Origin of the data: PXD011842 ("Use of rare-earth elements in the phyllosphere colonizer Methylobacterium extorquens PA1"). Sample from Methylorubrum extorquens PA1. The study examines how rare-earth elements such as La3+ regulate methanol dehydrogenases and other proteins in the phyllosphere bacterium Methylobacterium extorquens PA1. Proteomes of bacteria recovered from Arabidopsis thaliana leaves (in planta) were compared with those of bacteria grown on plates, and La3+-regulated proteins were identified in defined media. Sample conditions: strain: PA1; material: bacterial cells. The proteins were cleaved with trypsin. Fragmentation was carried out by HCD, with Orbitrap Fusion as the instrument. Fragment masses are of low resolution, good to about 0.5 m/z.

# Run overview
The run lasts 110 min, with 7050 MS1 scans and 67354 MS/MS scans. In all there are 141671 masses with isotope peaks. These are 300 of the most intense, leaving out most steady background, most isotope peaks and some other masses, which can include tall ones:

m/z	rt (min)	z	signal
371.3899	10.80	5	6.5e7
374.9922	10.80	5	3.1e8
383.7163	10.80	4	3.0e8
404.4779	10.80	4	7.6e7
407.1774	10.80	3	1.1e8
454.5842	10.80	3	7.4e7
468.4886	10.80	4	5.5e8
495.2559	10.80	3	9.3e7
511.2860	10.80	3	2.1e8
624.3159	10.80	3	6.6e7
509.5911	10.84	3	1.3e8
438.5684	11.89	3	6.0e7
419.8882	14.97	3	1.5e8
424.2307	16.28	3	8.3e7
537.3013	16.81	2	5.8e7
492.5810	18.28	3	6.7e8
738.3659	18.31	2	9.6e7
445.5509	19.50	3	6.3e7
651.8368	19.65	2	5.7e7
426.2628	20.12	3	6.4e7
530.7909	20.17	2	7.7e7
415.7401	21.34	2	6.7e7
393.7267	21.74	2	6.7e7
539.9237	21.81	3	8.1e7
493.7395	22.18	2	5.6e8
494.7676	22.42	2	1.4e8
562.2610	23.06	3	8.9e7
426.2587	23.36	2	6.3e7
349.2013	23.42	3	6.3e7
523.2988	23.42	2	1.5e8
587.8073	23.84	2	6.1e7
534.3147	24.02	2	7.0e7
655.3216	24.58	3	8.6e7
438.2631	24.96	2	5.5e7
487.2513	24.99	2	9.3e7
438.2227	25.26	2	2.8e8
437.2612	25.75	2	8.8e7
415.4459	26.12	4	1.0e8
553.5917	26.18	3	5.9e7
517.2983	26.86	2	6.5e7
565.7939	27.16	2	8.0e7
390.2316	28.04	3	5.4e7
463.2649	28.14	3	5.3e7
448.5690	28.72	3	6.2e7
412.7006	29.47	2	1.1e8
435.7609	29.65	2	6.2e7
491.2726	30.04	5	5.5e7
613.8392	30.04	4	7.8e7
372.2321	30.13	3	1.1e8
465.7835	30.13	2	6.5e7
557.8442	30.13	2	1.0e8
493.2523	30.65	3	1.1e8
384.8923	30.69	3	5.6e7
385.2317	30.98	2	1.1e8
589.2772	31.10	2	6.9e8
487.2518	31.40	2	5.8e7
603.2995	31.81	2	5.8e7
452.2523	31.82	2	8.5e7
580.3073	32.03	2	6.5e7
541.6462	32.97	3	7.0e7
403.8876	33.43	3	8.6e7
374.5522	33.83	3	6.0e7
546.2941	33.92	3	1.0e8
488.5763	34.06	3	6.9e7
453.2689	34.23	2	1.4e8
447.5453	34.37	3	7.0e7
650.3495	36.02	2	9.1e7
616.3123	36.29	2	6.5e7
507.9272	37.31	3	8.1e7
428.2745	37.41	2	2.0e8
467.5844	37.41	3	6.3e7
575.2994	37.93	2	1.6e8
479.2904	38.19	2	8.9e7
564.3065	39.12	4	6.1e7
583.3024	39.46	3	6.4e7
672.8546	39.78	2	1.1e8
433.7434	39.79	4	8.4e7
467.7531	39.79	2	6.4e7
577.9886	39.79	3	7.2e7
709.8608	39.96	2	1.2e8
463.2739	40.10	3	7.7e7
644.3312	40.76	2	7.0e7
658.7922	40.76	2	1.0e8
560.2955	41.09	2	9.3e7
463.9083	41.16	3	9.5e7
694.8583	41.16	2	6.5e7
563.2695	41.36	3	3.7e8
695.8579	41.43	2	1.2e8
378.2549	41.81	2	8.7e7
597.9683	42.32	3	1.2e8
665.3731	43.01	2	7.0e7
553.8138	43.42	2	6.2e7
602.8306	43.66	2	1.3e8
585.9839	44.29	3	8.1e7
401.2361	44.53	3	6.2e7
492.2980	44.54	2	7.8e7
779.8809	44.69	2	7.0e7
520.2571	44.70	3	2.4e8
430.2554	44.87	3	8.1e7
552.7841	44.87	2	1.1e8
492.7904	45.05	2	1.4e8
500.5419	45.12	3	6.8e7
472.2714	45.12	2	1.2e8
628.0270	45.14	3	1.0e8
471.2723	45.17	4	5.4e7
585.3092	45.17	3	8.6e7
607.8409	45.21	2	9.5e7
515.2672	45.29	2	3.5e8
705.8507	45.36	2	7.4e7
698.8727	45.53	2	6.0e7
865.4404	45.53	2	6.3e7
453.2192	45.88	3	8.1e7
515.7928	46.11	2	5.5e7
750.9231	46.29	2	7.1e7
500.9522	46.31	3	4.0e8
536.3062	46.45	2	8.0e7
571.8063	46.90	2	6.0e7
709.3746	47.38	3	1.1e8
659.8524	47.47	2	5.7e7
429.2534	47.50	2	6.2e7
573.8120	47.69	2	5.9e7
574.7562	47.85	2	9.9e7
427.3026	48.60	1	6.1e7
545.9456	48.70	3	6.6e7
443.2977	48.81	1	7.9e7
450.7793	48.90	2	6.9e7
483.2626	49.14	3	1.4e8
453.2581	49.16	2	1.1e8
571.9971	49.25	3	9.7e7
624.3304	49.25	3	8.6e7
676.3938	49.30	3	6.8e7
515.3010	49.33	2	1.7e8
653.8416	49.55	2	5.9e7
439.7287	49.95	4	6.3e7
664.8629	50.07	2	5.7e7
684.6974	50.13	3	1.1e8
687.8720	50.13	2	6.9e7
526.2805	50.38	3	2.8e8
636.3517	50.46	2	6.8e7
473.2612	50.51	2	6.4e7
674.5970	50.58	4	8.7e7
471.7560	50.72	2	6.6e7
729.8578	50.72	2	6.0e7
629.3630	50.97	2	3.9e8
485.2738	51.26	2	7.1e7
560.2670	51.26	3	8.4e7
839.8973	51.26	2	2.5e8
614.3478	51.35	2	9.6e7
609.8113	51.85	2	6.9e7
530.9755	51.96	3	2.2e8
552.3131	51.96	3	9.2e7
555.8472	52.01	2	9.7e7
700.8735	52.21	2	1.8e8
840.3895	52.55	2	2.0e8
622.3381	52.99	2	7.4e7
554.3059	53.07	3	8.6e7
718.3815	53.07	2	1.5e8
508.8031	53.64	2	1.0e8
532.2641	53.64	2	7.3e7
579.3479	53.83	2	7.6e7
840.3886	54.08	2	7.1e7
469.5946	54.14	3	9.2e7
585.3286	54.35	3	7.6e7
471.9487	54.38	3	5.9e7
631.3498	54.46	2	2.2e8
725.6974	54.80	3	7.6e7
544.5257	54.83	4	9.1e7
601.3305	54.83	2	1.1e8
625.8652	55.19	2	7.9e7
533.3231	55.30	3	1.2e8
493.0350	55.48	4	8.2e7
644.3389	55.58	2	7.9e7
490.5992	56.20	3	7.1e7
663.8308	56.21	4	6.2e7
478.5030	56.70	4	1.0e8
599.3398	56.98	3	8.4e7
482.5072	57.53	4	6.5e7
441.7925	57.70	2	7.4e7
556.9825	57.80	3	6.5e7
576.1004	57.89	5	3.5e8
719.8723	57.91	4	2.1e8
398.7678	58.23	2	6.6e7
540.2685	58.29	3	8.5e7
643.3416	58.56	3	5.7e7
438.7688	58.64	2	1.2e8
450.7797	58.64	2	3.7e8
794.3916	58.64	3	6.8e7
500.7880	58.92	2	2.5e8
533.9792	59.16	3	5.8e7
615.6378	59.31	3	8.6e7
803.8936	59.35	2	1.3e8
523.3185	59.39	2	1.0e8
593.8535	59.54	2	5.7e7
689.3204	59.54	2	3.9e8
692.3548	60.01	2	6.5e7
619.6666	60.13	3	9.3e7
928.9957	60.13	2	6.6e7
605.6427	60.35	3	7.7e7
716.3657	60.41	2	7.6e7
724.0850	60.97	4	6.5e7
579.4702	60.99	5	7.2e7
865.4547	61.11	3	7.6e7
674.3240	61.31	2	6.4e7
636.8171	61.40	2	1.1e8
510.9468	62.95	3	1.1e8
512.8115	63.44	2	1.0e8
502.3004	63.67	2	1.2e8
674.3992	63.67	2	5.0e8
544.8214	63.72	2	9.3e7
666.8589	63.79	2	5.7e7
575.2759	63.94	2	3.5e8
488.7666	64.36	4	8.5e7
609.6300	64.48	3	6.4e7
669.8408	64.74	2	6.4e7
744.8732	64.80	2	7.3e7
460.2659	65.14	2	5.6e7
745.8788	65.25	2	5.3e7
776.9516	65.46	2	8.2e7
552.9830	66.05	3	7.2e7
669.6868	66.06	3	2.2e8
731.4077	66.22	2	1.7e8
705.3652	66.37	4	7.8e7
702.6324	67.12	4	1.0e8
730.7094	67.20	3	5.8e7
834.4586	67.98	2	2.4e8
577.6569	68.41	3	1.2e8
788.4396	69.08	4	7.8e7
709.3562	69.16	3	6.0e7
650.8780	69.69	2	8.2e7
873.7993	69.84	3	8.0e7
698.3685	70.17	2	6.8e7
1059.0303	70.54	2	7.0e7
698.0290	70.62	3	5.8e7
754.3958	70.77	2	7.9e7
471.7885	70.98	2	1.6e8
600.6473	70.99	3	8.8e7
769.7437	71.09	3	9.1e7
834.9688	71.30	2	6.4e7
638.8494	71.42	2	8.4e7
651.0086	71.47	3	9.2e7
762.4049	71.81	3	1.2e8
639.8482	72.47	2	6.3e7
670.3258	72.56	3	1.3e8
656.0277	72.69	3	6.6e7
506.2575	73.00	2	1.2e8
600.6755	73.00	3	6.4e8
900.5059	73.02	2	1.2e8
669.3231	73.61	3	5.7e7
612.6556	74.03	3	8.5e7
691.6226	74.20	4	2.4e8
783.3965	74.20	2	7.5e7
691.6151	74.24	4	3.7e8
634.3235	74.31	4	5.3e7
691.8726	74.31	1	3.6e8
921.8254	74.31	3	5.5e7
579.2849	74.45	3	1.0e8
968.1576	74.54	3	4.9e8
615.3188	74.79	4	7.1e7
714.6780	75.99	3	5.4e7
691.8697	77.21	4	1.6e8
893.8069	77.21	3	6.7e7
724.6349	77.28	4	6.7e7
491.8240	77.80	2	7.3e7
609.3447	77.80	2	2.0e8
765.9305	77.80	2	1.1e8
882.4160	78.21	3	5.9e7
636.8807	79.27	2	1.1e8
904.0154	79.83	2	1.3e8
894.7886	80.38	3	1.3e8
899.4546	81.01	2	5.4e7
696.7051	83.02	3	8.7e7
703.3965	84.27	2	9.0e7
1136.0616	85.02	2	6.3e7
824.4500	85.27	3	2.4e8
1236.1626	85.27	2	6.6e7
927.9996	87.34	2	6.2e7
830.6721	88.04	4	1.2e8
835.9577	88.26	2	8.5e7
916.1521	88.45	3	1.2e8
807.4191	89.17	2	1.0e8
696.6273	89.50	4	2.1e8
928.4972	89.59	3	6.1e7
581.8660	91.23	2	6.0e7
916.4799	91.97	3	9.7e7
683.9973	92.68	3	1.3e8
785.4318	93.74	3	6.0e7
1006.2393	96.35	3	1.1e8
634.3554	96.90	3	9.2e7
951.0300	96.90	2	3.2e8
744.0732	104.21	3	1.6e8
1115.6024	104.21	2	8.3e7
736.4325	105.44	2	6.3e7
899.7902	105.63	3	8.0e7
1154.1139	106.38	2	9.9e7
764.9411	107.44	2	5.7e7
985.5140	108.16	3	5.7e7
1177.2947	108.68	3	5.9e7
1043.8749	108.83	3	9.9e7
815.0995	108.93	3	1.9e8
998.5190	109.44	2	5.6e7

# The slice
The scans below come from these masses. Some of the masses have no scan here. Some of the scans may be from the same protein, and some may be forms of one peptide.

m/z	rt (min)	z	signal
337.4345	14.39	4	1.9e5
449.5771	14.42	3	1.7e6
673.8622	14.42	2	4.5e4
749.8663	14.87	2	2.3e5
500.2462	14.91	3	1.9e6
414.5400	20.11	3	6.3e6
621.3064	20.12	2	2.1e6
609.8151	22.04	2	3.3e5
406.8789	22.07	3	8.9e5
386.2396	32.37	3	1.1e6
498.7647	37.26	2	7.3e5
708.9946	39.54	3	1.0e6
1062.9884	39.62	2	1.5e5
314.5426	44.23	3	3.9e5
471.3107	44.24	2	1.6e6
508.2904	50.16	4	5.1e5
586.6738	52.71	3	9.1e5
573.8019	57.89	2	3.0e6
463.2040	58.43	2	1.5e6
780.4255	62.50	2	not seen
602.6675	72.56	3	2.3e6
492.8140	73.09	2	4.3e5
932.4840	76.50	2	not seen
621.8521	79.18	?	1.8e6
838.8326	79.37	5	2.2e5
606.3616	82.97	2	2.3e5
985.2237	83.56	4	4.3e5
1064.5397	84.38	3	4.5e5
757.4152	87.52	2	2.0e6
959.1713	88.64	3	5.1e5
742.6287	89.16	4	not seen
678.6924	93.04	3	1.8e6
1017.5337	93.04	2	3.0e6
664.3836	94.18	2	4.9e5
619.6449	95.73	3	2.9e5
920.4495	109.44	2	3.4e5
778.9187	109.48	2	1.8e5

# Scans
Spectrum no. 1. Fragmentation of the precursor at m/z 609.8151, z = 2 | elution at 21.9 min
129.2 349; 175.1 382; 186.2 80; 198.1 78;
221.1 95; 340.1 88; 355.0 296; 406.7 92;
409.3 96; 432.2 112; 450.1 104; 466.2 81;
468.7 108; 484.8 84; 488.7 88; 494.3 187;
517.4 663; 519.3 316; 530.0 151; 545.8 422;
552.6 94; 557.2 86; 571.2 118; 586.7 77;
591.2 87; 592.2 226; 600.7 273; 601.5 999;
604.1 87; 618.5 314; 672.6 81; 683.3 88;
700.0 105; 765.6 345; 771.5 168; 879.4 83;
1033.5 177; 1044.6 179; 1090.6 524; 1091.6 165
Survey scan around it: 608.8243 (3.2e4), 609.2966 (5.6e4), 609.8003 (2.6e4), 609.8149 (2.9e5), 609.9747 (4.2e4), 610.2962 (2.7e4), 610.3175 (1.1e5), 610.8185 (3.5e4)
Sequence: KGPGNFVSAADR
Est. probability: 0.99
Source protein: Inositol-1-monophosphatase (BK022_18435, A0A1S1P2W4, Methylorubrum extorquens)
Marked peaks: y1 = 175.1, y4 = 432.2, y5 = 519.3, y6 = 618.5, y7 = 765.6, y8 = 879.4, y9 2+ = 468.7, y10 = 1033.5, y10 2+ = 517.4, y11 = 1090.6, y11 2+ = 545.8, b2 = 186.2, b4 = 340.1, b11 = 1044.6, b7-NH3 = 683.3, y11 13C = 1091.6

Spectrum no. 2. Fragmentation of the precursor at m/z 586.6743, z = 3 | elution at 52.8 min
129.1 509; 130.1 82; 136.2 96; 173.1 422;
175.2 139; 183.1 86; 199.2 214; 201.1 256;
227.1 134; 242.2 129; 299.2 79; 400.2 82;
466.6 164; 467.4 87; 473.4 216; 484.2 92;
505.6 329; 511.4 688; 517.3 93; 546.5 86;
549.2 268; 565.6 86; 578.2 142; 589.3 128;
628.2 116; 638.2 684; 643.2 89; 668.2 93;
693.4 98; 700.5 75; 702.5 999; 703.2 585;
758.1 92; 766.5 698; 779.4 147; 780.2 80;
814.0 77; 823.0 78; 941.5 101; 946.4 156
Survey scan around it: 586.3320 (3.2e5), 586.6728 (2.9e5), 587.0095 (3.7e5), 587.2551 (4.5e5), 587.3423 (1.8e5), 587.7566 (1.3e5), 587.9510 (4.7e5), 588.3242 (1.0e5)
Sequence: LLKEVAAVMAVSGGTRR
Est. probability: 0.99
Source protein: Inositol-1-monophosphatase (BK022_18435, A0A1S1P2W4, Methylorubrum extorquens)
Marked peaks: y1 = 175.2, y5 = 546.5, y10 2+ = 517.3, y13 2+ = 638.2, y14 2+ = 702.5, y15 2+ = 766.5, y15 3+ = 511.4, y16 2+ = 823.0, y16 3+ = 549.2, b2 = 227.1, b4 = 484.2, y14-H2O 2+ = 693.4, y16-H2O 2+ = 814.0, a2 = 199.2

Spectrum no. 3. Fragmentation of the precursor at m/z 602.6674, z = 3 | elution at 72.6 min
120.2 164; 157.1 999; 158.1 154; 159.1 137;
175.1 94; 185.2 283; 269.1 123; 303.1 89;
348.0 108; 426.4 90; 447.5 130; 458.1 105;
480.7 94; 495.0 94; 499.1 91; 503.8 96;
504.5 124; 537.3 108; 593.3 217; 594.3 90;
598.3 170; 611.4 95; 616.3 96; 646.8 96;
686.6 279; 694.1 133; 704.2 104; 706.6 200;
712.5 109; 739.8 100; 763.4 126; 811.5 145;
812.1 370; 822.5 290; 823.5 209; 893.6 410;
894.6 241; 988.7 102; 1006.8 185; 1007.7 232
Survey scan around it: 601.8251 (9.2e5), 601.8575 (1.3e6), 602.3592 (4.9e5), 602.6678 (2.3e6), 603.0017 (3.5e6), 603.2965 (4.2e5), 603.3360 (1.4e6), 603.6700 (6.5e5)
Sequence: AIGSADADVLAGAHVLGIR
Est. probability: 0.99
Source protein: D-3-phosphoglycerate dehydrogenase (BK022_16660, A0A1S1P408, Methylorubrum extorquens)
Marked peaks: y1 = 175.1, y6 2+ = 348.0, y8 = 822.5, y9 = 893.6, y9 2+ = 447.5, y10 = 1006.8, y10 2+ = 503.8, y12 2+ = 611.4, y13 2+ = 646.8, y14 2+ = 704.2, y15 2+ = 739.8, y17 2+ = 811.5, b2 = 185.2, y1-H2O or a2 = 157.1, y9 13C = 894.6

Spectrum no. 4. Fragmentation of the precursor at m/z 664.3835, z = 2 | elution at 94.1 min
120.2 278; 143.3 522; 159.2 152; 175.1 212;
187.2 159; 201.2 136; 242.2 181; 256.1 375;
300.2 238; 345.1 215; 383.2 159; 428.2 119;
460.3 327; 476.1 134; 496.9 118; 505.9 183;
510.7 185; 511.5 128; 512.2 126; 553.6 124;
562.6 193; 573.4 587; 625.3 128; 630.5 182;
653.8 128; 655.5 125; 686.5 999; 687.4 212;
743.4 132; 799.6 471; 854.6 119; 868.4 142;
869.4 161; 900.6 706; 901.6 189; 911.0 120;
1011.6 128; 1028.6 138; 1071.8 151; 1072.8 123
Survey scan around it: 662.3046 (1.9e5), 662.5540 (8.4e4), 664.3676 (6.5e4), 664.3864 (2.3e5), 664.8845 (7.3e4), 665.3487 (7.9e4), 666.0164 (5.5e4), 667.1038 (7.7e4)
Sequence: ADLQTILLDAVR
Est. probability: 0.99
Source protein: FAD-dependent monooxygenase (KEC54_12480, A0AAX3WLA3, Methylorubrum extorquens)
Marked peaks: y1 = 175.1, y4 = 460.3, y5 = 573.4, y6 = 686.5, y7 = 799.6, y8 = 900.6, y9 = 1028.6, b2 = 187.2, b3 = 300.2, b4 = 428.2, b8 = 868.4, y2-H2O = 256.1, y9-NH3 = 1011.6, y10-H2O 2+ = 562.6, b6-NH3 = 625.3, a2 = 159.2, precursor-H2O 2+ = 655.5, y6 13C = 687.4, y8 13C = 901.6

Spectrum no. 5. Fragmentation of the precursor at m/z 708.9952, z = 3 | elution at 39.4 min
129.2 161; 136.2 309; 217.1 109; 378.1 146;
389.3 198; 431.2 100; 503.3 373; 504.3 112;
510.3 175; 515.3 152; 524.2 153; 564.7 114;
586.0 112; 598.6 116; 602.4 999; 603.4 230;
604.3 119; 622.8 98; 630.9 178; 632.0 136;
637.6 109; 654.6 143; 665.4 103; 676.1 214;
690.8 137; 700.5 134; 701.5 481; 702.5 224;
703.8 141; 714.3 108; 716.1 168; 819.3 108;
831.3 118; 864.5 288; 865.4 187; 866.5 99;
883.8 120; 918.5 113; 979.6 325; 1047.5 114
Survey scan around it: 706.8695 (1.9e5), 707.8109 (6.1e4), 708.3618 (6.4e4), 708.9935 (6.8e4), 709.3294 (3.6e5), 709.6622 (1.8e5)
Sequence: VSNKDGDDSEVDYVVNAGNK
Est. probability: 0.99
Source protein: Toluene tolerance protein (BK022_15505, A0A1S1P7T9, Methylorubrum extorquens)
Marked peaks: y4 = 389.3, y5 = 503.3, y6 = 602.4, y7 = 701.5, y8 = 864.5, y9 = 979.6, y19 3+ = 676.1, b8 = 831.3, b9 = 918.5, b10 = 1047.5, b10 2+ = 524.2, y1-H2O = 129.2, b10-H2O 2+ = 515.3, imm(Y) = 136.2, y5 13C = 504.3, y6 13C = 603.4, y7 13C = 702.5, y8 13C = 865.4

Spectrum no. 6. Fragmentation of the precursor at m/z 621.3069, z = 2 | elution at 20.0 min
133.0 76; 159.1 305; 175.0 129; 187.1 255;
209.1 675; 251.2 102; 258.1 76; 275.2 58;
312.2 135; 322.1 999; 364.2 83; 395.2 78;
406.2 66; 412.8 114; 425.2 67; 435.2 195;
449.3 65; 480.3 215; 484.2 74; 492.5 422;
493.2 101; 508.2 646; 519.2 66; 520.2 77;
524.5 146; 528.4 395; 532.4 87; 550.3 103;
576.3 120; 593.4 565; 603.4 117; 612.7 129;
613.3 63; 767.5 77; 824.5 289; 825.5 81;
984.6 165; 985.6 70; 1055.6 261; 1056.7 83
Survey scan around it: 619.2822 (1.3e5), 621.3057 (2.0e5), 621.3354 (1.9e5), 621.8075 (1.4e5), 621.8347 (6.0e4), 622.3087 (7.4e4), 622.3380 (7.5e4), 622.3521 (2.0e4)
Sequence: SVAC(+57.02)GNEVLHR
Est. probability: 0.99
Source protein: Inositol-1-monophosphatase (BK022_18435, A0A1S1P2W4, Methylorubrum extorquens)
Marked peaks: y1 = 175.0, y2 = 312.2, y3 = 425.2, y4 = 524.5, y6 = 767.5, y7 = 824.5, y7 2+ = 412.8, y8 = 984.6, y9 = 1055.6, y9 2+ = 528.4, b2 = 187.1, b3 = 258.1, y9-H2O 2+ = 519.2, a2 = 159.1, precursor-H2O 2+ = 612.7, y7 13C = 825.5, y8 13C = 985.6, y9 13C = 1056.7

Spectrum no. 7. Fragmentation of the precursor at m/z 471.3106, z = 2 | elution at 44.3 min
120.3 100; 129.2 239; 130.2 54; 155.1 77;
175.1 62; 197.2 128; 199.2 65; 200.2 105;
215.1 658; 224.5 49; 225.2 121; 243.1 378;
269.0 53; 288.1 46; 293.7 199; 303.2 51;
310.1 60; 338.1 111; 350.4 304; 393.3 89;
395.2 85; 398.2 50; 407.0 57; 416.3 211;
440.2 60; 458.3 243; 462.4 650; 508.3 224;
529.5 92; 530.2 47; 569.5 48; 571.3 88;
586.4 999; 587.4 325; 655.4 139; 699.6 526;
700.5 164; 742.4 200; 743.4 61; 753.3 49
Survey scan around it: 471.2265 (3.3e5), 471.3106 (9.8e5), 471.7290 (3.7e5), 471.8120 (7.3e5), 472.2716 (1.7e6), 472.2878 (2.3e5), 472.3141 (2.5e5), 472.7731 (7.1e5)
Sequence: ELIGLLRK
Est. probability: 0.99
Source protein: Inositol-1-monophosphatase (BK022_18435, A0A1S1P2W4, Methylorubrum extorquens)
Marked peaks: y2 = 303.2, y3 = 416.3, y4 = 529.5, y5 = 586.4, y5 2+ = 293.7, y6 = 699.6, y6 2+ = 350.4, y7 2+ = 407.0, b2 = 243.1, y1-H2O = 129.2, y5-NH3 = 569.5, b2-H2O = 225.2, b3-H2O = 338.1, b4-H2O = 395.2, b5-H2O = 508.3, a2 = 215.1, precursor-H2O 2+ = 462.4, y5 13C = 587.4, y6 13C = 700.5

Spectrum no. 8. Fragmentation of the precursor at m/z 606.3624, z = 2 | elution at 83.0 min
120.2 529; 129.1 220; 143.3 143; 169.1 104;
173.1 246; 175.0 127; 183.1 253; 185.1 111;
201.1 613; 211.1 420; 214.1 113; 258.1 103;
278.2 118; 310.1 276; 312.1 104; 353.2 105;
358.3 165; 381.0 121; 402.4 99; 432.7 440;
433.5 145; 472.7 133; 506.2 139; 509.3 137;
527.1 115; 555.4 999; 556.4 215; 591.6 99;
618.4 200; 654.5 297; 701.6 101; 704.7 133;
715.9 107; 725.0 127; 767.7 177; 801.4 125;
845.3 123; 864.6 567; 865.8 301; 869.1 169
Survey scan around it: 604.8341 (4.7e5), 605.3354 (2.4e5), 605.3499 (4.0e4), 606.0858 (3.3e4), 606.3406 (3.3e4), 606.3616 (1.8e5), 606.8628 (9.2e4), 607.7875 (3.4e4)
Sequence: AEFPLVPVLAR
Est. probability: 0.99
Source protein: Monovalent cation:proton antiporter-2 (CPA2) family protein (KEC54_00740, A0AAX3WFC2, Methylorubrum extorquens)
Marked peaks: y1 = 175.0, y5 = 555.4, y5 2+ = 278.2, y6 = 654.5, y7 = 767.7, y8 = 864.6, y8 2+ = 432.7, b2 = 201.1, b2-H2O = 183.1, a2 = 173.1, imm(F) = 120.2, y5 13C = 556.4, y8 13C = 865.8

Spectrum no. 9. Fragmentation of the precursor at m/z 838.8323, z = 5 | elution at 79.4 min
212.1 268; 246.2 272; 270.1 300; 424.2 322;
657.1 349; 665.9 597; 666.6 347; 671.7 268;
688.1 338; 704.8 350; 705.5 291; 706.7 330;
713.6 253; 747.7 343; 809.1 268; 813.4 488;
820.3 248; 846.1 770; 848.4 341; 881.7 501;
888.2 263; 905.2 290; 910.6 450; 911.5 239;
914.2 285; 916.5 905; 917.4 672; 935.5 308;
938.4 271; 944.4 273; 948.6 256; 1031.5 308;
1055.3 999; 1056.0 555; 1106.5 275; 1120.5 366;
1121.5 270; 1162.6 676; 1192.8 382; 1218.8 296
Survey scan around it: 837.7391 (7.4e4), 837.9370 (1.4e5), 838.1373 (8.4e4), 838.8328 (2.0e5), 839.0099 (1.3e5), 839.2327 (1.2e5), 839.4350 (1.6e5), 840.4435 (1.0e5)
Sequence: SNDERFVSPLQGIPNVILTPHIGGSTEEAQDRIGSEVAR with an M+1 precursor
Est. probability: 0.80
Competing matches: SNDERFVSPLQGIPNVILTPHIGGSTEEAQ(+0.98)DRIGSEVAR - 0.05
Deamidation and a 13C precursor both add about 1 Da.
Source protein: D-3-phosphoglycerate dehydrogenase (BK022_16660, A0A1S1P408, Methylorubrum extorquens)
Marked peaks, assuming the first: y2 = 246.2, y17 2+ = 881.7, y18 2+ = 938.4, y19 3+ = 671.7, y20 2+ = 1055.3, y22 2+ = 1162.6, y23 2+ = 1218.8, y24 3+ = 846.1, y26 3+ = 916.5, b7 = 848.4, b8 = 935.5, a7 = 820.3, b12 2+ or y12 2+ = 665.9, b13-H2O 2+ or y7-H2O = 713.6

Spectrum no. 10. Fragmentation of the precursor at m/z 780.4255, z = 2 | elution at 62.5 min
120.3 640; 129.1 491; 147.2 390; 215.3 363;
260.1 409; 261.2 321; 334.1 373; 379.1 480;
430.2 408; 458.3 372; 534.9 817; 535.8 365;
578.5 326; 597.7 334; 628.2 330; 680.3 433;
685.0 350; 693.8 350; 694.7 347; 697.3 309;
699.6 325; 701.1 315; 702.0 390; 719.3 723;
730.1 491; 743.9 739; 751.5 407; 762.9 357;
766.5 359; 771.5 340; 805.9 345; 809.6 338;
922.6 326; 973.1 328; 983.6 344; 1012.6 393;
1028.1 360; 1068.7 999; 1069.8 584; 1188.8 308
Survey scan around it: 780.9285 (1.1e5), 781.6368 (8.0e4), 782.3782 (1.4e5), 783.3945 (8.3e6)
Sequence: ASFADPLKGGADGLLK
Est. probability: 0.99
Source protein: Toluene tolerance protein (BK022_15505, A0A1S1P7T9, Methylorubrum extorquens)
Marked peaks: y1 = 147.2, y2 = 260.1, y4 = 430.2, y8 = 730.1, y11 = 1068.7, y11 2+ = 534.9, y1-H2O = 129.1, precursor-H2O 2+ = 771.5, imm(F) = 120.3, y11 13C = 1069.8

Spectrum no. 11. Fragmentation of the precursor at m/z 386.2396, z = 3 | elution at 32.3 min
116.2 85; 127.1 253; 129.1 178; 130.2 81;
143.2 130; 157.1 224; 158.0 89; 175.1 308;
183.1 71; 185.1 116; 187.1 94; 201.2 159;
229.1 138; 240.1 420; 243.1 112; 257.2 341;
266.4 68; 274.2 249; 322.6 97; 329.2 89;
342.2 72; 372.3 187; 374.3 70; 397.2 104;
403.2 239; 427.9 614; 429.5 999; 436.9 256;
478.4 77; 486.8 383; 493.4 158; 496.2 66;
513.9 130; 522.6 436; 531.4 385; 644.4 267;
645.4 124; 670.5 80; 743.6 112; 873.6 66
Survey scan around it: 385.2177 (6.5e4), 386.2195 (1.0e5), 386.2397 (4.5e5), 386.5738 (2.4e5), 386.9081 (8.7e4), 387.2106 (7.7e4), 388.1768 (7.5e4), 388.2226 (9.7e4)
Sequence: TVVEALGLARK
Est. probability: 0.45
Competing matches: WLNVRISIR - 0.10
More than one sequence is compatible with the scan.
Source protein: AI-2E family transporter (KEC54_23620, A0AAX3WD98, Methylorubrum extorquens), if the peptide is right
Marked peaks, assuming the first: y3 = 374.3, y6 2+ = 329.2, y8 2+ = 429.5, b2 = 201.2, b7 = 670.5, b9 2+ = 427.9, y1-H2O = 129.1, b2-H2O = 183.1

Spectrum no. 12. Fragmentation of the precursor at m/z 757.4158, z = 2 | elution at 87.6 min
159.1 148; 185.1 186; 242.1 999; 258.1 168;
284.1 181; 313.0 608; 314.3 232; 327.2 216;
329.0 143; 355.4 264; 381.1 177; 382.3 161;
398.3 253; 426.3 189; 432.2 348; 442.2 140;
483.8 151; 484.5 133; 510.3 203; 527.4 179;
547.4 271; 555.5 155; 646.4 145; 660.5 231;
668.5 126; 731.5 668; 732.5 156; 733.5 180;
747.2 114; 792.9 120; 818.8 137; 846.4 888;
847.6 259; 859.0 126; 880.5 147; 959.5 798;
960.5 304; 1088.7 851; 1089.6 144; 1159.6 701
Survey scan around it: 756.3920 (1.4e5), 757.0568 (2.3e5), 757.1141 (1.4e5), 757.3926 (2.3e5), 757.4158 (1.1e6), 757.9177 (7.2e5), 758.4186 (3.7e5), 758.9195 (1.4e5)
Sequence: AGILAELDAIDGTVR
Est. probability: 0.99
Source protein: D-3-phosphoglycerate dehydrogenase (BK022_16660, A0A1S1P408, Methylorubrum extorquens)
Marked peaks: y4 = 432.2, y5 = 547.4, y6 = 660.5, y7 = 731.5, y8 = 846.4, y9 = 959.5, y10 = 1088.7, y11 = 1159.6, b3 = 242.1, b4 = 355.4, b5 = 426.3, b6 = 555.5, b7 = 668.5, a4 = 327.2, a5 = 398.3, a6 = 527.4, y7 13C = 732.5, y9 13C = 960.5, y10 13C = 1089.6

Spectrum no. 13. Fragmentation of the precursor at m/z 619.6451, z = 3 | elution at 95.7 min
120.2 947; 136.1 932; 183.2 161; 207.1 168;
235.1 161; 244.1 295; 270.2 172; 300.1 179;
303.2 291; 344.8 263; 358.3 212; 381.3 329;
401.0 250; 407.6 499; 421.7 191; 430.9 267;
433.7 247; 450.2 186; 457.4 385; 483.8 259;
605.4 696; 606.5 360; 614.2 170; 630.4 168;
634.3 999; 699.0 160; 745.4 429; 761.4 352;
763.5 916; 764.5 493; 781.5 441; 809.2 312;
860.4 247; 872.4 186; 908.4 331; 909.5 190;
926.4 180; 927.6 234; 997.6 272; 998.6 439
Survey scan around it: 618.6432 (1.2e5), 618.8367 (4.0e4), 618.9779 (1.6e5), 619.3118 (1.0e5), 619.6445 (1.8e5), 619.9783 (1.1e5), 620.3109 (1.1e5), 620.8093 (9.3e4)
Sequence: QDFADALVAYGTPYLGR
Est. probability: 0.90
Source protein: Inositol-1-monophosphatase (BK022_18435, A0A1S1P2W4, Methylorubrum extorquens)
Marked peaks: y5 = 605.4, y5 2+ = 303.2, y7 = 763.5, y8 = 926.4, y9 = 997.6, b2 = 244.1, b7 = 761.4, b8 = 860.4, b8 2+ = 430.9, y7-H2O = 745.4, b9-H2O 2+ = 457.4, imm(F) = 120.2, imm(Y) = 136.1, y5 13C = 606.5, y7 13C = 764.5

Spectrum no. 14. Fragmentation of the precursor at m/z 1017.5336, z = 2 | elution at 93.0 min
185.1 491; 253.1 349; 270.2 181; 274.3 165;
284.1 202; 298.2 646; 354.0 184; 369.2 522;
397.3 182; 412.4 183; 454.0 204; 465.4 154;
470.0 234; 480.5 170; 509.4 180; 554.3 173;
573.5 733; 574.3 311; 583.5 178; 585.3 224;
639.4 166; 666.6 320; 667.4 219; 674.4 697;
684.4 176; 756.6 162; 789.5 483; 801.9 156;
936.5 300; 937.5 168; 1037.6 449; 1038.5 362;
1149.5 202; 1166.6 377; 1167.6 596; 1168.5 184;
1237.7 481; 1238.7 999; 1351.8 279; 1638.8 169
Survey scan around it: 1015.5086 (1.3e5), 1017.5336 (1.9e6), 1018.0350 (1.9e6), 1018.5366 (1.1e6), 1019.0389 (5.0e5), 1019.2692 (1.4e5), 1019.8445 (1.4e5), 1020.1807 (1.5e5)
Sequence: LAIVGETLAETFDTPAMVR
Est. probability: 0.99
Source protein: Toluene tolerance protein (BK022_15505, A0A1S1P7T9, Methylorubrum extorquens)
Marked peaks: y2 = 274.3, y5 = 573.5, y6 = 674.4, y7 = 789.5, y8 = 936.5, y9 = 1037.6, y10 = 1166.6, y11 = 1237.7, b2 = 185.1, b3 = 298.2, b4 = 397.3, b6 = 583.5, b7 = 684.4, y10-NH3 = 1149.5, a3 = 270.2, y5 13C = 574.3, y8 13C = 937.5, y9 13C = 1038.5

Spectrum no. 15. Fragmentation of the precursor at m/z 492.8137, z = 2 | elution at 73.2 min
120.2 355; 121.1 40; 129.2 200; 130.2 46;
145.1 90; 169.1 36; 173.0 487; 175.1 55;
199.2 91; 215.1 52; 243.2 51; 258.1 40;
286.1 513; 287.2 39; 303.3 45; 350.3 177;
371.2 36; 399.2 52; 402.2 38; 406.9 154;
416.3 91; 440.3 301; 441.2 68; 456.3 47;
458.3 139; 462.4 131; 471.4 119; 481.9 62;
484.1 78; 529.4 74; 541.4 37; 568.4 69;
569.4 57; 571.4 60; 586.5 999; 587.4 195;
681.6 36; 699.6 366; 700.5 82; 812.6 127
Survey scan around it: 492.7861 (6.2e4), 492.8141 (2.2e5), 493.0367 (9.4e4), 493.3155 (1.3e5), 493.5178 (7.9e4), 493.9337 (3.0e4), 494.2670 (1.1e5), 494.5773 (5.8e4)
Compared with scan 7, the neutral mass is about 43.01 Da heavier. Shared peaks include scan 7's y2, y3, y4, y5, y6, y6 2+ and y7 2+. Moved by the same mass: that scan's b2 to 286.1.
Sequence: (+43.01)-ELIGLLRK
Est. probability: 0.90
Source protein: Inositol-1-monophosphatase (BK022_18435, A0A1S1P2W4, Methylorubrum extorquens)
Marked peaks: y2 = 303.3, y3 = 416.3, y4 = 529.4, y5 = 586.5, y6 = 699.6, y6 2+ = 350.3, y7 = 812.6, y7 2+ = 406.9, b1 = 173.0, b2 = 286.1, b3 = 399.2, b4 = 456.3, y1-H2O = 129.2, y5-H2O = 568.4, y6-H2O = 681.6, a1 = 145.1, a2 = 258.1, a3 = 371.2, a5 = 541.4, y5 13C = 587.4, y6 13C = 700.5

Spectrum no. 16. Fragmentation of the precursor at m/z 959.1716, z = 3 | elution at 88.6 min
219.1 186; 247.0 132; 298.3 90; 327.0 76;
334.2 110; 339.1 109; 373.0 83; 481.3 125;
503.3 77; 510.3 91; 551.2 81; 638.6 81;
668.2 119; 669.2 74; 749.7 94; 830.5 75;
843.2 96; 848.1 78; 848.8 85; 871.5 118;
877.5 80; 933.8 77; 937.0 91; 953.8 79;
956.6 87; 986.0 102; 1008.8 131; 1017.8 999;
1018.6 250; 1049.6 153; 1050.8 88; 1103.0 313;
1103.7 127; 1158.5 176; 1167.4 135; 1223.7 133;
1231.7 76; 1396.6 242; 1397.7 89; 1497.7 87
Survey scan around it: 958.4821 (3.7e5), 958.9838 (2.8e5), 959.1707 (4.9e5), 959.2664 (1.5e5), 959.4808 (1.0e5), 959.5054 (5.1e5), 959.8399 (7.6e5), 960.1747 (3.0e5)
Sequence: FVSPLQGIPNVILTPHIGGSTEEAQDR
Est. probability: 0.90
Source protein: D-3-phosphoglycerate dehydrogenase (BK022_16660, A0A1S1P408, Methylorubrum extorquens)
Marked peaks: y10 = 1049.6, y13 = 1396.6, y14 = 1497.7, y14 2+ = 749.7, y19 2+ = 1017.8, y21 2+ = 1103.0, y25 3+ = 877.5, b2 = 247.0, b3 = 334.2, y7-H2O = 830.5, b18-H2O 2+ = 933.8, a2 = 219.1, y13 13C = 1397.7

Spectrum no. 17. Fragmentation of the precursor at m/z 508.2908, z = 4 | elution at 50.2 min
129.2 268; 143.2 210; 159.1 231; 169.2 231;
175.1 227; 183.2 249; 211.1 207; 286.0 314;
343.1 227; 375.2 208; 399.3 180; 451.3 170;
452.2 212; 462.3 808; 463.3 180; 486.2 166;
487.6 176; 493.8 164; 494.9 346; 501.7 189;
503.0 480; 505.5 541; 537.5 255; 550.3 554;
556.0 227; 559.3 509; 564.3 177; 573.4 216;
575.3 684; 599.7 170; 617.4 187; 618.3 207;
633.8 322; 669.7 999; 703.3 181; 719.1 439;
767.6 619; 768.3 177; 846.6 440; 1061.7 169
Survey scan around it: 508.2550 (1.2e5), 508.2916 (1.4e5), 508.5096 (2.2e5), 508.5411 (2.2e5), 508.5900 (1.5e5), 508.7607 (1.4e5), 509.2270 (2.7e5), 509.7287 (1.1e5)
Sequence: IAHEIKNPLTPIQLSAER
Est. probability: 0.99
Source protein: histidine kinase (ntrY, A0A2N9AQD1, Methylorubrum extorquens)
Marked peaks: y1 = 175.1, y3 = 375.2, y4 = 462.3, y5 = 575.3, y6 = 703.3, y12 2+ = 669.7, b4 = 451.3, b8 2+ = 452.2, b10 2+ = 559.3, b13 3+ = 486.2, b10-H2O 2+ = 550.3, b5 or y10 2+ = 564.3, y4 13C = 463.3

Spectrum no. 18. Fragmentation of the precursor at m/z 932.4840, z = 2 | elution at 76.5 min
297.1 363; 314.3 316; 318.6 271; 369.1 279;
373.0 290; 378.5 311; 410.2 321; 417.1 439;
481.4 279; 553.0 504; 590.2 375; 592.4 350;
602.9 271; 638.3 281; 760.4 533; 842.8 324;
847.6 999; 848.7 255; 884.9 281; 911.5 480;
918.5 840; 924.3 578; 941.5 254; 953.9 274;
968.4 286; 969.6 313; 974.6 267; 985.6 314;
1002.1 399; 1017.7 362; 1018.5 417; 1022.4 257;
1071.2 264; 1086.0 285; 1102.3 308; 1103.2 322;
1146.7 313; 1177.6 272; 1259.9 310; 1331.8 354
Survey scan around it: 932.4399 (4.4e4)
Sequence: EFTGVALEVAPNQSFVR
Est. probability: 0.90
Source protein: ABC transporter ATPase component, putative bacteriocin/pheromone secretion protein (TK0001_1395, A0A2N9AKV5, Methylorubrum extorquens)
Marked peaks: y8 = 918.5, y9 = 1017.7, y10 = 1146.7, y11 = 1259.9, y7 or b8 = 847.6

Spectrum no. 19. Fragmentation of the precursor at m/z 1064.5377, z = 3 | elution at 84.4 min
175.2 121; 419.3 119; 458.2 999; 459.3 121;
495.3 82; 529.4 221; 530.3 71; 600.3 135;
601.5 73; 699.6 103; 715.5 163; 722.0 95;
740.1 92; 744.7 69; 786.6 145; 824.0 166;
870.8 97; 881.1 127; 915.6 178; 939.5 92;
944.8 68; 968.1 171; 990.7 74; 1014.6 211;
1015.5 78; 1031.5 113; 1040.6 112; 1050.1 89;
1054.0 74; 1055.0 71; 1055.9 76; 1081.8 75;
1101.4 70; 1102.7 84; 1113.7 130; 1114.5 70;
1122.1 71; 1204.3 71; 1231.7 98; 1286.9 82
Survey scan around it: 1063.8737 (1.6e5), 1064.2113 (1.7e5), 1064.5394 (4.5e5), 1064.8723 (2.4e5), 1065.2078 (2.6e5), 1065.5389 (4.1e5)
Sequence: RGVNIASQYLQTEGELGYVVVEADAAPADR
Est. probability: 0.90
Source protein: D-3-phosphoglycerate dehydrogenase (BK022_16660, A0A1S1P408, Methylorubrum extorquens)
Marked peaks: y1 = 175.2, y4 = 458.2, y5 = 529.4, y6 = 600.3, y7 = 715.5, y8 = 786.6, y9 = 915.6, y10 = 1014.6, y11 = 1113.7, b9 2+ = 495.3, b10 = 1102.7, b15 2+ = 824.0, b18 2+ = 990.7, y4 13C = 459.3, y5 13C = 530.3, y10 13C = 1015.5, y11 13C = 1114.5

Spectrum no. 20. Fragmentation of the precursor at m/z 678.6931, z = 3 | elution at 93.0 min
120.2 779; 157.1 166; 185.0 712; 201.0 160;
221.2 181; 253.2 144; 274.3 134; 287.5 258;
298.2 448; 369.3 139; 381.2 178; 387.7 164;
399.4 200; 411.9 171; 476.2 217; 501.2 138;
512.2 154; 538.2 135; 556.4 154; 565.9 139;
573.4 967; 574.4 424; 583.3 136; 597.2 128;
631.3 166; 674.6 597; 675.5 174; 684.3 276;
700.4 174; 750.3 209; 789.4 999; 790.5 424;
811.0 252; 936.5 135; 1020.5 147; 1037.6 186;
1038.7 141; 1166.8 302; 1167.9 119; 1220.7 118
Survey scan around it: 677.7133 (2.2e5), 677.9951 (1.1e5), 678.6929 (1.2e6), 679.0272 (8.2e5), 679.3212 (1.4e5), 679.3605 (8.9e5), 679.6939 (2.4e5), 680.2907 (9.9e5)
The same neutral mass as scan 14, in a different charge state and at about the same time. The peaks in common include that scan's b7, y2, y5, y6, y7, y8, y9 and y10.
Sequence: LAIVGETLAETFDTPAMVR
Est. probability: 0.99
Source protein: Toluene tolerance protein (BK022_15505, A0A1S1P7T9, Methylorubrum extorquens)
Marked peaks: y2 = 274.3, y4 = 476.2, y5 = 573.4, y5 2+ = 287.5, y6 = 674.6, y7 = 789.4, y8 = 936.5, y9 = 1037.6, y10 = 1166.8, b2 = 185.0, b3 = 298.2, b6 = 583.3, b7 = 684.3, b8 2+ = 399.4, y5-NH3 = 556.4, y9-NH3 = 1020.5, a4 = 369.3, a2 or y1-H2O = 157.1, imm(F) = 120.2, y5 13C = 574.4, y6 13C = 675.5, y7 13C = 790.5, y9 13C = 1038.7, y10 13C = 1167.9

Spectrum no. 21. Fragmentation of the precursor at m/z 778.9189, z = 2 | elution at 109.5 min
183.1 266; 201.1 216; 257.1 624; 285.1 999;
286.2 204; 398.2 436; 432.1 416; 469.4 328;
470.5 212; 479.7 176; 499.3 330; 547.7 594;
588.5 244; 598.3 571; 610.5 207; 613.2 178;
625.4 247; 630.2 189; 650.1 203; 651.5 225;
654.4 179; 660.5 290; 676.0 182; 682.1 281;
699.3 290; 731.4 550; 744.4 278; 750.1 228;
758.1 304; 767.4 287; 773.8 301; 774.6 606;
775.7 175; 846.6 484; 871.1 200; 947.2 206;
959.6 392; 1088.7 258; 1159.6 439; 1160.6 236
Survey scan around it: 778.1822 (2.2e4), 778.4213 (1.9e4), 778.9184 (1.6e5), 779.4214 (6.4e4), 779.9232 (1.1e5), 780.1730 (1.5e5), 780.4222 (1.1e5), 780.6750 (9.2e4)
Relative to scan 12, the neutral mass is about 43.01 Da heavier. The peaks in common include scan 12's y4, y6, y7, y8, y9, y10 and y11. Shifted by that mass: scan 12's b3 to 285.1, b4 to 398.2, b5 to 469.4, b6 to 598.3.
Sequence: (+43.01)-AGILAELDAIDGTVR
Est. probability: 0.90
Source protein: D-3-phosphoglycerate dehydrogenase (BK022_16660, A0A1S1P408, Methylorubrum extorquens)
Marked peaks: y4 = 432.1, y6 = 660.5, y7 = 731.4, y8 = 846.6, y9 = 959.6, y10 = 1088.7, y11 = 1159.6, b3 = 285.1, b4 = 398.2, b5 = 469.4, b6 = 598.3, a3 = 257.1, y11 13C = 1160.6

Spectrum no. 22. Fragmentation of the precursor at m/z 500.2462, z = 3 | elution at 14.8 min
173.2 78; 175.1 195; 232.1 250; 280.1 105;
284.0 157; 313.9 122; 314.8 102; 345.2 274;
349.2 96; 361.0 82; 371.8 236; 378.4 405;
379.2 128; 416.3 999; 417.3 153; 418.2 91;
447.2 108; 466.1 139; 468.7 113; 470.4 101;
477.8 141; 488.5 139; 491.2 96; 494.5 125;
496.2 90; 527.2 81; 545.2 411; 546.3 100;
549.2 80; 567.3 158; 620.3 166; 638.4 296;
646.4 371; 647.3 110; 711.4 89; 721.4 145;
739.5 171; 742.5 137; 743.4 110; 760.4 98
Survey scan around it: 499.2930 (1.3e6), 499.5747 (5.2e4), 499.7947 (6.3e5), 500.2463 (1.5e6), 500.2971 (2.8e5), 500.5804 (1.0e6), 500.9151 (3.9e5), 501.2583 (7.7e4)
Sequence: AAHGETATNTEALGR
Est. probability: 0.99
Source protein: NADH-quinone oxidoreductase subunit J (BK022_22915, A0A1S1P172, Methylorubrum extorquens)
Marked peaks: y1 = 175.1, y2 = 232.1, y3 = 345.2, y3 2+ = 173.2, y4 = 416.3, y5 = 545.2, y6 = 646.4, y7 = 760.4, b3 = 280.1, b5 = 466.1, b6 = 567.3, b7 = 638.4, b8 = 739.5, b10 2+ = 477.8, y5-H2O = 527.2, b6-H2O = 549.2, precursor-H2O 3+ = 494.5, y4 13C = 417.3, y5 13C = 546.3, y6 13C = 647.3

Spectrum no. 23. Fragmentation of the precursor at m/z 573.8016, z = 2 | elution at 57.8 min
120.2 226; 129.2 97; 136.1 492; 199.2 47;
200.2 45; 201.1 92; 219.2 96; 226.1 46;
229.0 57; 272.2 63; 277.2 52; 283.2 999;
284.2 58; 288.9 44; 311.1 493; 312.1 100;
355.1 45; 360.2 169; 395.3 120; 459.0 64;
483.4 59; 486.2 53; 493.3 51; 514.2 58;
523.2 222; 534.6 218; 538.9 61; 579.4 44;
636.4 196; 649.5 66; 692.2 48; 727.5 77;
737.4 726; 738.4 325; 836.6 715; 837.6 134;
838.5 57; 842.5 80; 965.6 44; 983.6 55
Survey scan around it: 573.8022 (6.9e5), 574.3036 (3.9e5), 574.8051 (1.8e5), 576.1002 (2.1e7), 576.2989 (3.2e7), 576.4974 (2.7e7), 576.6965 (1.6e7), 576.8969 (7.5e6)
Sequence: YFVTLYANR
Est. probability: 0.99
Source protein: Toluene tolerance protein (BK022_15505, A0A1S1P7T9, Methylorubrum extorquens)
Marked peaks: y3 = 360.2, y4 = 523.2, y5 = 636.4, y6 = 737.4, y7 = 836.6, y8 = 983.6, b2 = 311.1, y2-NH3 = 272.2, y8-H2O = 965.6, b4-H2O = 493.3, a2 = 283.2, imm(F) = 120.2, y6 13C = 738.4, y7 13C = 837.6

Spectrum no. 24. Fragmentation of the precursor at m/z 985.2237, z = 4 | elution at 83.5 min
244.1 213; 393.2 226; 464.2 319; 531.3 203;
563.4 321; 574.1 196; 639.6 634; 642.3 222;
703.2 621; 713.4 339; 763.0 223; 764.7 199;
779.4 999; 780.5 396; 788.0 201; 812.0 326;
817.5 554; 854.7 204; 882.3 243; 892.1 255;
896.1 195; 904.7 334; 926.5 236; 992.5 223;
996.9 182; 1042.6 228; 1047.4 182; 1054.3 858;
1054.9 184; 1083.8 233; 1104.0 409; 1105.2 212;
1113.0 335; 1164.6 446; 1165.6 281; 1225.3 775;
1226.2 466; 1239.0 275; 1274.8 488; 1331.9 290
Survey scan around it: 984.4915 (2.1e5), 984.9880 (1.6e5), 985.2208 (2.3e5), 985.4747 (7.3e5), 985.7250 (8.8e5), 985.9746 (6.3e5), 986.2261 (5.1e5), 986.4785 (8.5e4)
Sequence: VSNKDGDDSEVDYVVNAGNKVQDVLLN(+0.98)GNVSEVASMR
Est. probability: 0.60
Source protein: Toluene tolerance protein (BK022_15505, A0A1S1P7T9, Methylorubrum extorquens), if the peptide is right
Marked peaks: y3 = 393.2, y4 = 464.2, y5 = 563.4, y7 = 779.4, y9 = 992.5, y11 = 1164.6, y12 2+ = 639.6, b10 = 1047.4, b11 2+ = 574.1, b15 2+ = 812.0, b17 2+ = 904.7, b20 2+ = 1054.3, b20 3+ = 703.2, b21 2+ = 1104.0, b23 2+ = 1225.3, b23 3+ = 817.5, b24 2+ = 1274.8, y7 13C = 780.5, y11 13C = 1165.6

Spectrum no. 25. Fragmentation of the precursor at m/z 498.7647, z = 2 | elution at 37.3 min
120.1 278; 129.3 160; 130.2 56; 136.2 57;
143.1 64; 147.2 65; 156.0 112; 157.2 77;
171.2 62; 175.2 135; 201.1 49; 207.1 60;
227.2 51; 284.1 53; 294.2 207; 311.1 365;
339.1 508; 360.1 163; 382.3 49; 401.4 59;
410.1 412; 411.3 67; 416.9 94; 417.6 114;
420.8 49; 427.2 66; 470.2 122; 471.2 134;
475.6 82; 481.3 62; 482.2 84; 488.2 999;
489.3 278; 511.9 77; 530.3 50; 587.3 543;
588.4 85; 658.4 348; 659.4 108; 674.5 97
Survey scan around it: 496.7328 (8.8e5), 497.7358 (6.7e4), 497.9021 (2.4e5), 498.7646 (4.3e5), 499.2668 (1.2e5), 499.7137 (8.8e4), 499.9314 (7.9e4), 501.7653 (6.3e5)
Sequence: (-17.03)-QNIAVQNAR
Est. probability: 0.99
Source protein: NADH-quinone oxidoreductase subunit J (BK022_22915, A0A1S1P172, Methylorubrum extorquens)
Marked peaks: y1 = 175.2, y3 = 360.1, y4 = 488.2, y5 = 587.3, y5 2+ = 294.2, y6 = 658.4, b3 = 339.1, b4 = 410.1, y4-H2O = 470.2, y4-NH3 = 471.2, a3 = 311.1, y4 13C = 489.3, y5 13C = 588.4, y6 13C = 659.4

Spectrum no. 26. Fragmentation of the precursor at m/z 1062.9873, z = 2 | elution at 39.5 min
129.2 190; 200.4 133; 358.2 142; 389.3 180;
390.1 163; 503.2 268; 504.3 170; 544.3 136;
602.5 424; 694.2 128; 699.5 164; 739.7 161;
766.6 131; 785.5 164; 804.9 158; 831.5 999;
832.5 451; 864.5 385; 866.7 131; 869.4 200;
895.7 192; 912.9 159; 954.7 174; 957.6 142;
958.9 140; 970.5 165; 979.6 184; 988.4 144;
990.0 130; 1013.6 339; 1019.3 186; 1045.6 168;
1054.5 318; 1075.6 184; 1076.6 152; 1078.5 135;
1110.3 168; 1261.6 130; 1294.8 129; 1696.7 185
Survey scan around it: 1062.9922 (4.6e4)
The same neutral mass as scan 5, in a different charge state and at about the same time. The peaks in common include scan 5's b8, y4, y5, y6, y8 and y9.
Sequence: VSNKDGDDSEVDYVVNAGNK
Est. probability: 0.99
Source protein: Toluene tolerance protein (BK022_15505, A0A1S1P7T9, Methylorubrum extorquens)
Marked peaks: y4 = 389.3, y5 = 503.2, y6 = 602.5, y8 = 864.5, y9 = 979.6, y10 = 1078.5, y12 = 1294.8, y16 = 1696.7, y17 2+ = 912.9, y19 2+ = 1013.6, b5 = 544.3, b8 = 831.5, b12 = 1261.6, b19 2+ = 990.0, y1-H2O = 129.2, precursor-H2O 2+ = 1054.5, b8 13C = 832.5

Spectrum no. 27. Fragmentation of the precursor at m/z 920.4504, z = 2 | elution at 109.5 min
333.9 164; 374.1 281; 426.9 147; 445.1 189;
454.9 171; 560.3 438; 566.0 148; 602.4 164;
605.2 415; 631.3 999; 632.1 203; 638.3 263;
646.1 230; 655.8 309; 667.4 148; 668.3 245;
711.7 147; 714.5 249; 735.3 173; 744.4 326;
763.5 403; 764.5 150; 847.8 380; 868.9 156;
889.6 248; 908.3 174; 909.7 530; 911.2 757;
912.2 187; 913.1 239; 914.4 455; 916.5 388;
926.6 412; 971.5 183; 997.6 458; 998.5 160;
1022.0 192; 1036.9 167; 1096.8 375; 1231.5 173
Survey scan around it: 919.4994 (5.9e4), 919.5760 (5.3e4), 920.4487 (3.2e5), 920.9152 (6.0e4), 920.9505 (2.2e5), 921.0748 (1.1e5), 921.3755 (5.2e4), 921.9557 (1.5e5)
Against scan 13, this peptide measures about 17.03 Da lighter. Recurring here: that scan's y7, y8 and y9. Moved by the same mass: that scan's b7 to 744.4.
Sequence: (-17.03)-QDFADALVAYGTPYLGR
Est. probability: 0.99
Source protein: Inositol-1-monophosphatase (BK022_18435, A0A1S1P2W4, Methylorubrum extorquens)
Marked peaks: y7 = 763.5, y8 = 926.6, y9 = 997.6, y10 = 1096.8, b3 = 374.1, b4 = 445.1, b5 = 560.3, b6 = 631.3, b7 = 744.4, b9 = 914.4, y8-H2O 2+ = 454.9, y5 or y11 2+ = 605.2, precursor-H2O 2+ = 911.2, b6 13C = 632.1, y7 13C = 764.5, y9 13C = 998.5

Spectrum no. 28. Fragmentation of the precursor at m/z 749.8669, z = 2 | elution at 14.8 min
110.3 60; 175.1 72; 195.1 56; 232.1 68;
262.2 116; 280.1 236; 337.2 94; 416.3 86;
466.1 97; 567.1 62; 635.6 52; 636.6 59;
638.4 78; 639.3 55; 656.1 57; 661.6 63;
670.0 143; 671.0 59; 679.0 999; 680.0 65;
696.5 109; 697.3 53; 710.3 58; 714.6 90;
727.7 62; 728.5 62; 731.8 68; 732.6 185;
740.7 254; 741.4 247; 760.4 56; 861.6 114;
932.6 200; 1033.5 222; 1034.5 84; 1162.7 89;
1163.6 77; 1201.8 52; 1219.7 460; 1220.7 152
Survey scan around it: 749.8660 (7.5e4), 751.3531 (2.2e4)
Same neutral mass as scan 22, at another charge and at about the same time. Shared peaks include that scan's b3, b5, b6, b7, y1, y2, y4 and y7.
Sequence: AAHGETATNTEALGR
Est. probability: 0.99
Source protein: NADH-quinone oxidoreductase subunit J (BK022_22915, A0A1S1P172, Methylorubrum extorquens)
Marked peaks: y1 = 175.1, y2 = 232.1, y4 = 416.3, y7 = 760.4, y8 = 861.6, y9 = 932.6, y10 = 1033.5, y11 = 1162.7, y12 = 1219.7, y13 2+ = 679.0, y14 2+ = 714.6, b3 = 280.1, b4 = 337.2, b5 = 466.1, b6 = 567.1, b7 = 638.4, y13-H2O 2+ = 670.0, b3-H2O = 262.2, precursor-H2O 2+ = 740.7, imm(H) = 110.3, y10 13C = 1034.5, y11 13C = 1163.6, y12 13C = 1220.7

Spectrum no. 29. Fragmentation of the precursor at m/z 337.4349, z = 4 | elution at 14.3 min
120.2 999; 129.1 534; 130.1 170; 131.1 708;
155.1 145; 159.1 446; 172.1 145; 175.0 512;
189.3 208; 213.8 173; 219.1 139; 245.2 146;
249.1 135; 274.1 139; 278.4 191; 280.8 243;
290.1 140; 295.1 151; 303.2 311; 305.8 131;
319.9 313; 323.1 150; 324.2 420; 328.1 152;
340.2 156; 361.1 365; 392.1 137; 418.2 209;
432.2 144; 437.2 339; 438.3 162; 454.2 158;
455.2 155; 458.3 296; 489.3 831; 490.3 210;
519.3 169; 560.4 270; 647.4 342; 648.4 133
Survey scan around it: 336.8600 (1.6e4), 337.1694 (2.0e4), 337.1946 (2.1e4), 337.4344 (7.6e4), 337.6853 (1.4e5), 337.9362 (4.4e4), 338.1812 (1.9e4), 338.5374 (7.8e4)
Against scan 1, the neutral mass is about 128.09 Da heavier. Shared peaks include that scan's b4. Moved by the same mass: that scan's y1 to 303.2 (y2 here), y4 to 560.4 (y5 here), y5 to 647.4 (y6 here).
Sequence: KGPGNFVSAADRK
Est. probability: 0.99
Source protein: Inositol-1-monophosphatase (BK022_18435, A0A1S1P2W4, Methylorubrum extorquens)
Marked peaks: y2 = 303.2, y3 = 418.2, y4 = 489.3, y4 2+ = 245.2, y5 = 560.4, y5 2+ = 280.8, y6 = 647.4, y6 2+ = 324.2, b4 = 340.2, b5 = 454.2, y1-H2O = 129.1, b4-NH3 = 323.1, b5-NH3 = 437.2, imm(F) = 120.2, y4 13C = 490.3, y6 13C = 648.4

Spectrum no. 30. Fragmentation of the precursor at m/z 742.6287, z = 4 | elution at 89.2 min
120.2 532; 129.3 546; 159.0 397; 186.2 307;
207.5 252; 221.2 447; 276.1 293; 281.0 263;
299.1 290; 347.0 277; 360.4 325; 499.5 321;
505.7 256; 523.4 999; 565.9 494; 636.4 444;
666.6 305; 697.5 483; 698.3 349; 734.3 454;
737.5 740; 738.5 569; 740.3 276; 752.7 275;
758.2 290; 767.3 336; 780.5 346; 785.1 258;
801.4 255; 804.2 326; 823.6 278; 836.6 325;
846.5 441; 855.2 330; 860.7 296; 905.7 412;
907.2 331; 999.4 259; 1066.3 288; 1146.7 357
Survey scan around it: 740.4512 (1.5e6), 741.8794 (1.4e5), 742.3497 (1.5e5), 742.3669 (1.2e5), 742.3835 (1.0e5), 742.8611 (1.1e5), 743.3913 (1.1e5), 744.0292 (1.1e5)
Compared with scan 23, this peptide measures about 1820.90 Da heavier. Recurring here: scan 23's y3, y4, y5, y6 and y7.
Sequence: TFKPEQQDALTETFGKYFVTLYANR
Est. probability: 0.90
Source protein: Toluene tolerance protein (BK022_15505, A0A1S1P7T9, Methylorubrum extorquens)
Marked peaks: y3 = 360.4, y4 = 523.4, y5 = 636.4, y6 = 737.5, y7 = 836.6, y9 = 1146.7, y11 2+ = 666.6, y12 2+ = 740.3, y14 2+ = 855.2, y15 2+ = 905.7, y23 3+ = 907.2, a2 = 221.2, imm(F) = 120.2

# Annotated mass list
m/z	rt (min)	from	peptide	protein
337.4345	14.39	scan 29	KGPGNFVSAADRK	Inositol-1-monophosphatase (A0A1S1P2W4)
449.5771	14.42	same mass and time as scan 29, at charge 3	KGPGNFVSAADRK	Inositol-1-monophosphatase (A0A1S1P2W4)
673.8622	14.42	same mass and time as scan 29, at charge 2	KGPGNFVSAADRK	Inositol-1-monophosphatase (A0A1S1P2W4)
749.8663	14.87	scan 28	AAHGETATNTEALGR	NADH-quinone oxidoreductase subunit J (A0A1S1P172)
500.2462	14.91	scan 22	AAHGETATNTEALGR	NADH-quinone oxidoreductase subunit J (A0A1S1P172)
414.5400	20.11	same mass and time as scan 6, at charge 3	SVAC(+57.02)GNEVLHR	Inositol-1-monophosphatase (A0A1S1P2W4)
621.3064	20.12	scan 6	SVAC(+57.02)GNEVLHR	Inositol-1-monophosphatase (A0A1S1P2W4)
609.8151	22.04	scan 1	KGPGNFVSAADR	Inositol-1-monophosphatase (A0A1S1P2W4)
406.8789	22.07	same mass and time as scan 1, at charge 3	KGPGNFVSAADR	Inositol-1-monophosphatase (A0A1S1P2W4)
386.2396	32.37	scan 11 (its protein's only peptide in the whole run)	TVVEALGLARK (only a guess)	AI-2E family transporter (A0AAX3WD98), if the peptide is right (rests on one peptide)
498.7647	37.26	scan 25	(-17.03)-QNIAVQNAR	NADH-quinone oxidoreductase subunit J (A0A1S1P172)
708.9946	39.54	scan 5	VSNKDGDDSEVDYVVNAGNK	Toluene tolerance protein (A0A1S1P7T9)
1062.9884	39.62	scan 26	VSNKDGDDSEVDYVVNAGNK	Toluene tolerance protein (A0A1S1P7T9)
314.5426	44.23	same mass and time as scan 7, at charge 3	ELIGLLRK	Inositol-1-monophosphatase (A0A1S1P2W4)
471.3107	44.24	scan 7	ELIGLLRK	Inositol-1-monophosphatase (A0A1S1P2W4)
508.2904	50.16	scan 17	IAHEIKNPLTPIQLSAER	ntrY
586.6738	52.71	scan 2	LLKEVAAVMAVSGGTRR	Inositol-1-monophosphatase (A0A1S1P2W4)
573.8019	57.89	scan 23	YFVTLYANR	Toluene tolerance protein (A0A1S1P7T9)
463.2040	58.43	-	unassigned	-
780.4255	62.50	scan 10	ASFADPLKGGADGLLK	Toluene tolerance protein (A0A1S1P7T9)
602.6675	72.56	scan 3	AIGSADADVLAGAHVLGIR	D-3-phosphoglycerate dehydrogenase (A0A1S1P408)
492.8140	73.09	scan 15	(+43.01)-ELIGLLRK	Inositol-1-monophosphatase (A0A1S1P2W4)
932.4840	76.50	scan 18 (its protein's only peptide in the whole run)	EFTGVALEVAPNQSFVR	ABC transporter ATPase component, putative bacteriocin/pheromone secretion protein (A0A2N9AKV5) (rests on one peptide)
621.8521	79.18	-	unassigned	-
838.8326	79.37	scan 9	SNDERFVSPLQGIPNVILTPHIGGSTEEAQDRIGSEVAR with an M+1 precursor (uncertain)	D-3-phosphoglycerate dehydrogenase (A0A1S1P408)
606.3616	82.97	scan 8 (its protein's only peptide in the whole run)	AEFPLVPVLAR	Monovalent cation:proton antiporter-2 (CPA2) family protein (A0AAX3WFC2) (rests on one peptide)
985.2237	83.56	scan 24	VSNKDGDDSEVDYVVNAGNKVQDVLLN(+0.98)GNVSEVASMR (uncertain)	Toluene tolerance protein (A0A1S1P7T9), if the peptide is right
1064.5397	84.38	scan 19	RGVNIASQYLQTEGELGYVVVEADAAPADR	D-3-phosphoglycerate dehydrogenase (A0A1S1P408)
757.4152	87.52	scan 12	AGILAELDAIDGTVR	D-3-phosphoglycerate dehydrogenase (A0A1S1P408)
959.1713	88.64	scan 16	FVSPLQGIPNVILTPHIGGSTEEAQDR	D-3-phosphoglycerate dehydrogenase (A0A1S1P408)
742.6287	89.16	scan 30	TFKPEQQDALTETFGKYFVTLYANR	Toluene tolerance protein (A0A1S1P7T9)
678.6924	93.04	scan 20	LAIVGETLAETFDTPAMVR	Toluene tolerance protein (A0A1S1P7T9)
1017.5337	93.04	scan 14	LAIVGETLAETFDTPAMVR	Toluene tolerance protein (A0A1S1P7T9)
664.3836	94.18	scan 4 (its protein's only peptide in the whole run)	ADLQTILLDAVR	FAD-dependent monooxygenase (A0AAX3WLA3) (rests on one peptide)
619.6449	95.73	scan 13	QDFADALVAYGTPYLGR	Inositol-1-monophosphatase (A0A1S1P2W4)
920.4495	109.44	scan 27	(-17.03)-QDFADALVAYGTPYLGR	Inositol-1-monophosphatase (A0A1S1P2W4)
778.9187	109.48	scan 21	(+43.01)-AGILAELDAIDGTVR	D-3-phosphoglycerate dehydrogenase (A0A1S1P408)

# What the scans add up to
- Scans 1, 2, 6, 7, 13, 15, 27 and 29: 6 peptides of Inositol-1-monophosphatase (BK022_18435, A0A1S1P2W4, Methylorubrum extorquens). These scans cover residues 36-48, 148-164, 170-186 and 243-261 of its 264 residues.
- Scans 3, 9, 12, 16, 19 and 21: 5 peptides of D-3-phosphoglycerate dehydrogenase (BK022_16660, A0A1S1P408, Methylorubrum extorquens). These scans cover residues 43-61, 273-311 and 363-407 of its 416 residues.
- Scans 5, 10, 14, 20, 23, 26 and 30: 5 peptides of Toluene tolerance protein (BK022_15505, A0A1S1P7T9, Methylorubrum extorquens). These scans cover residues 58-76, 85-109, 137-156 and 174-189 of its 207 residues. Scan 24 may belong here too.
- Scans 22, 25 and 28: 2 peptides of NADH-quinone oxidoreductase subunit J (BK022_22915, A0A1S1P172, Methylorubrum extorquens). These scans cover residues 127-141 and 179-187 of its 206 residues.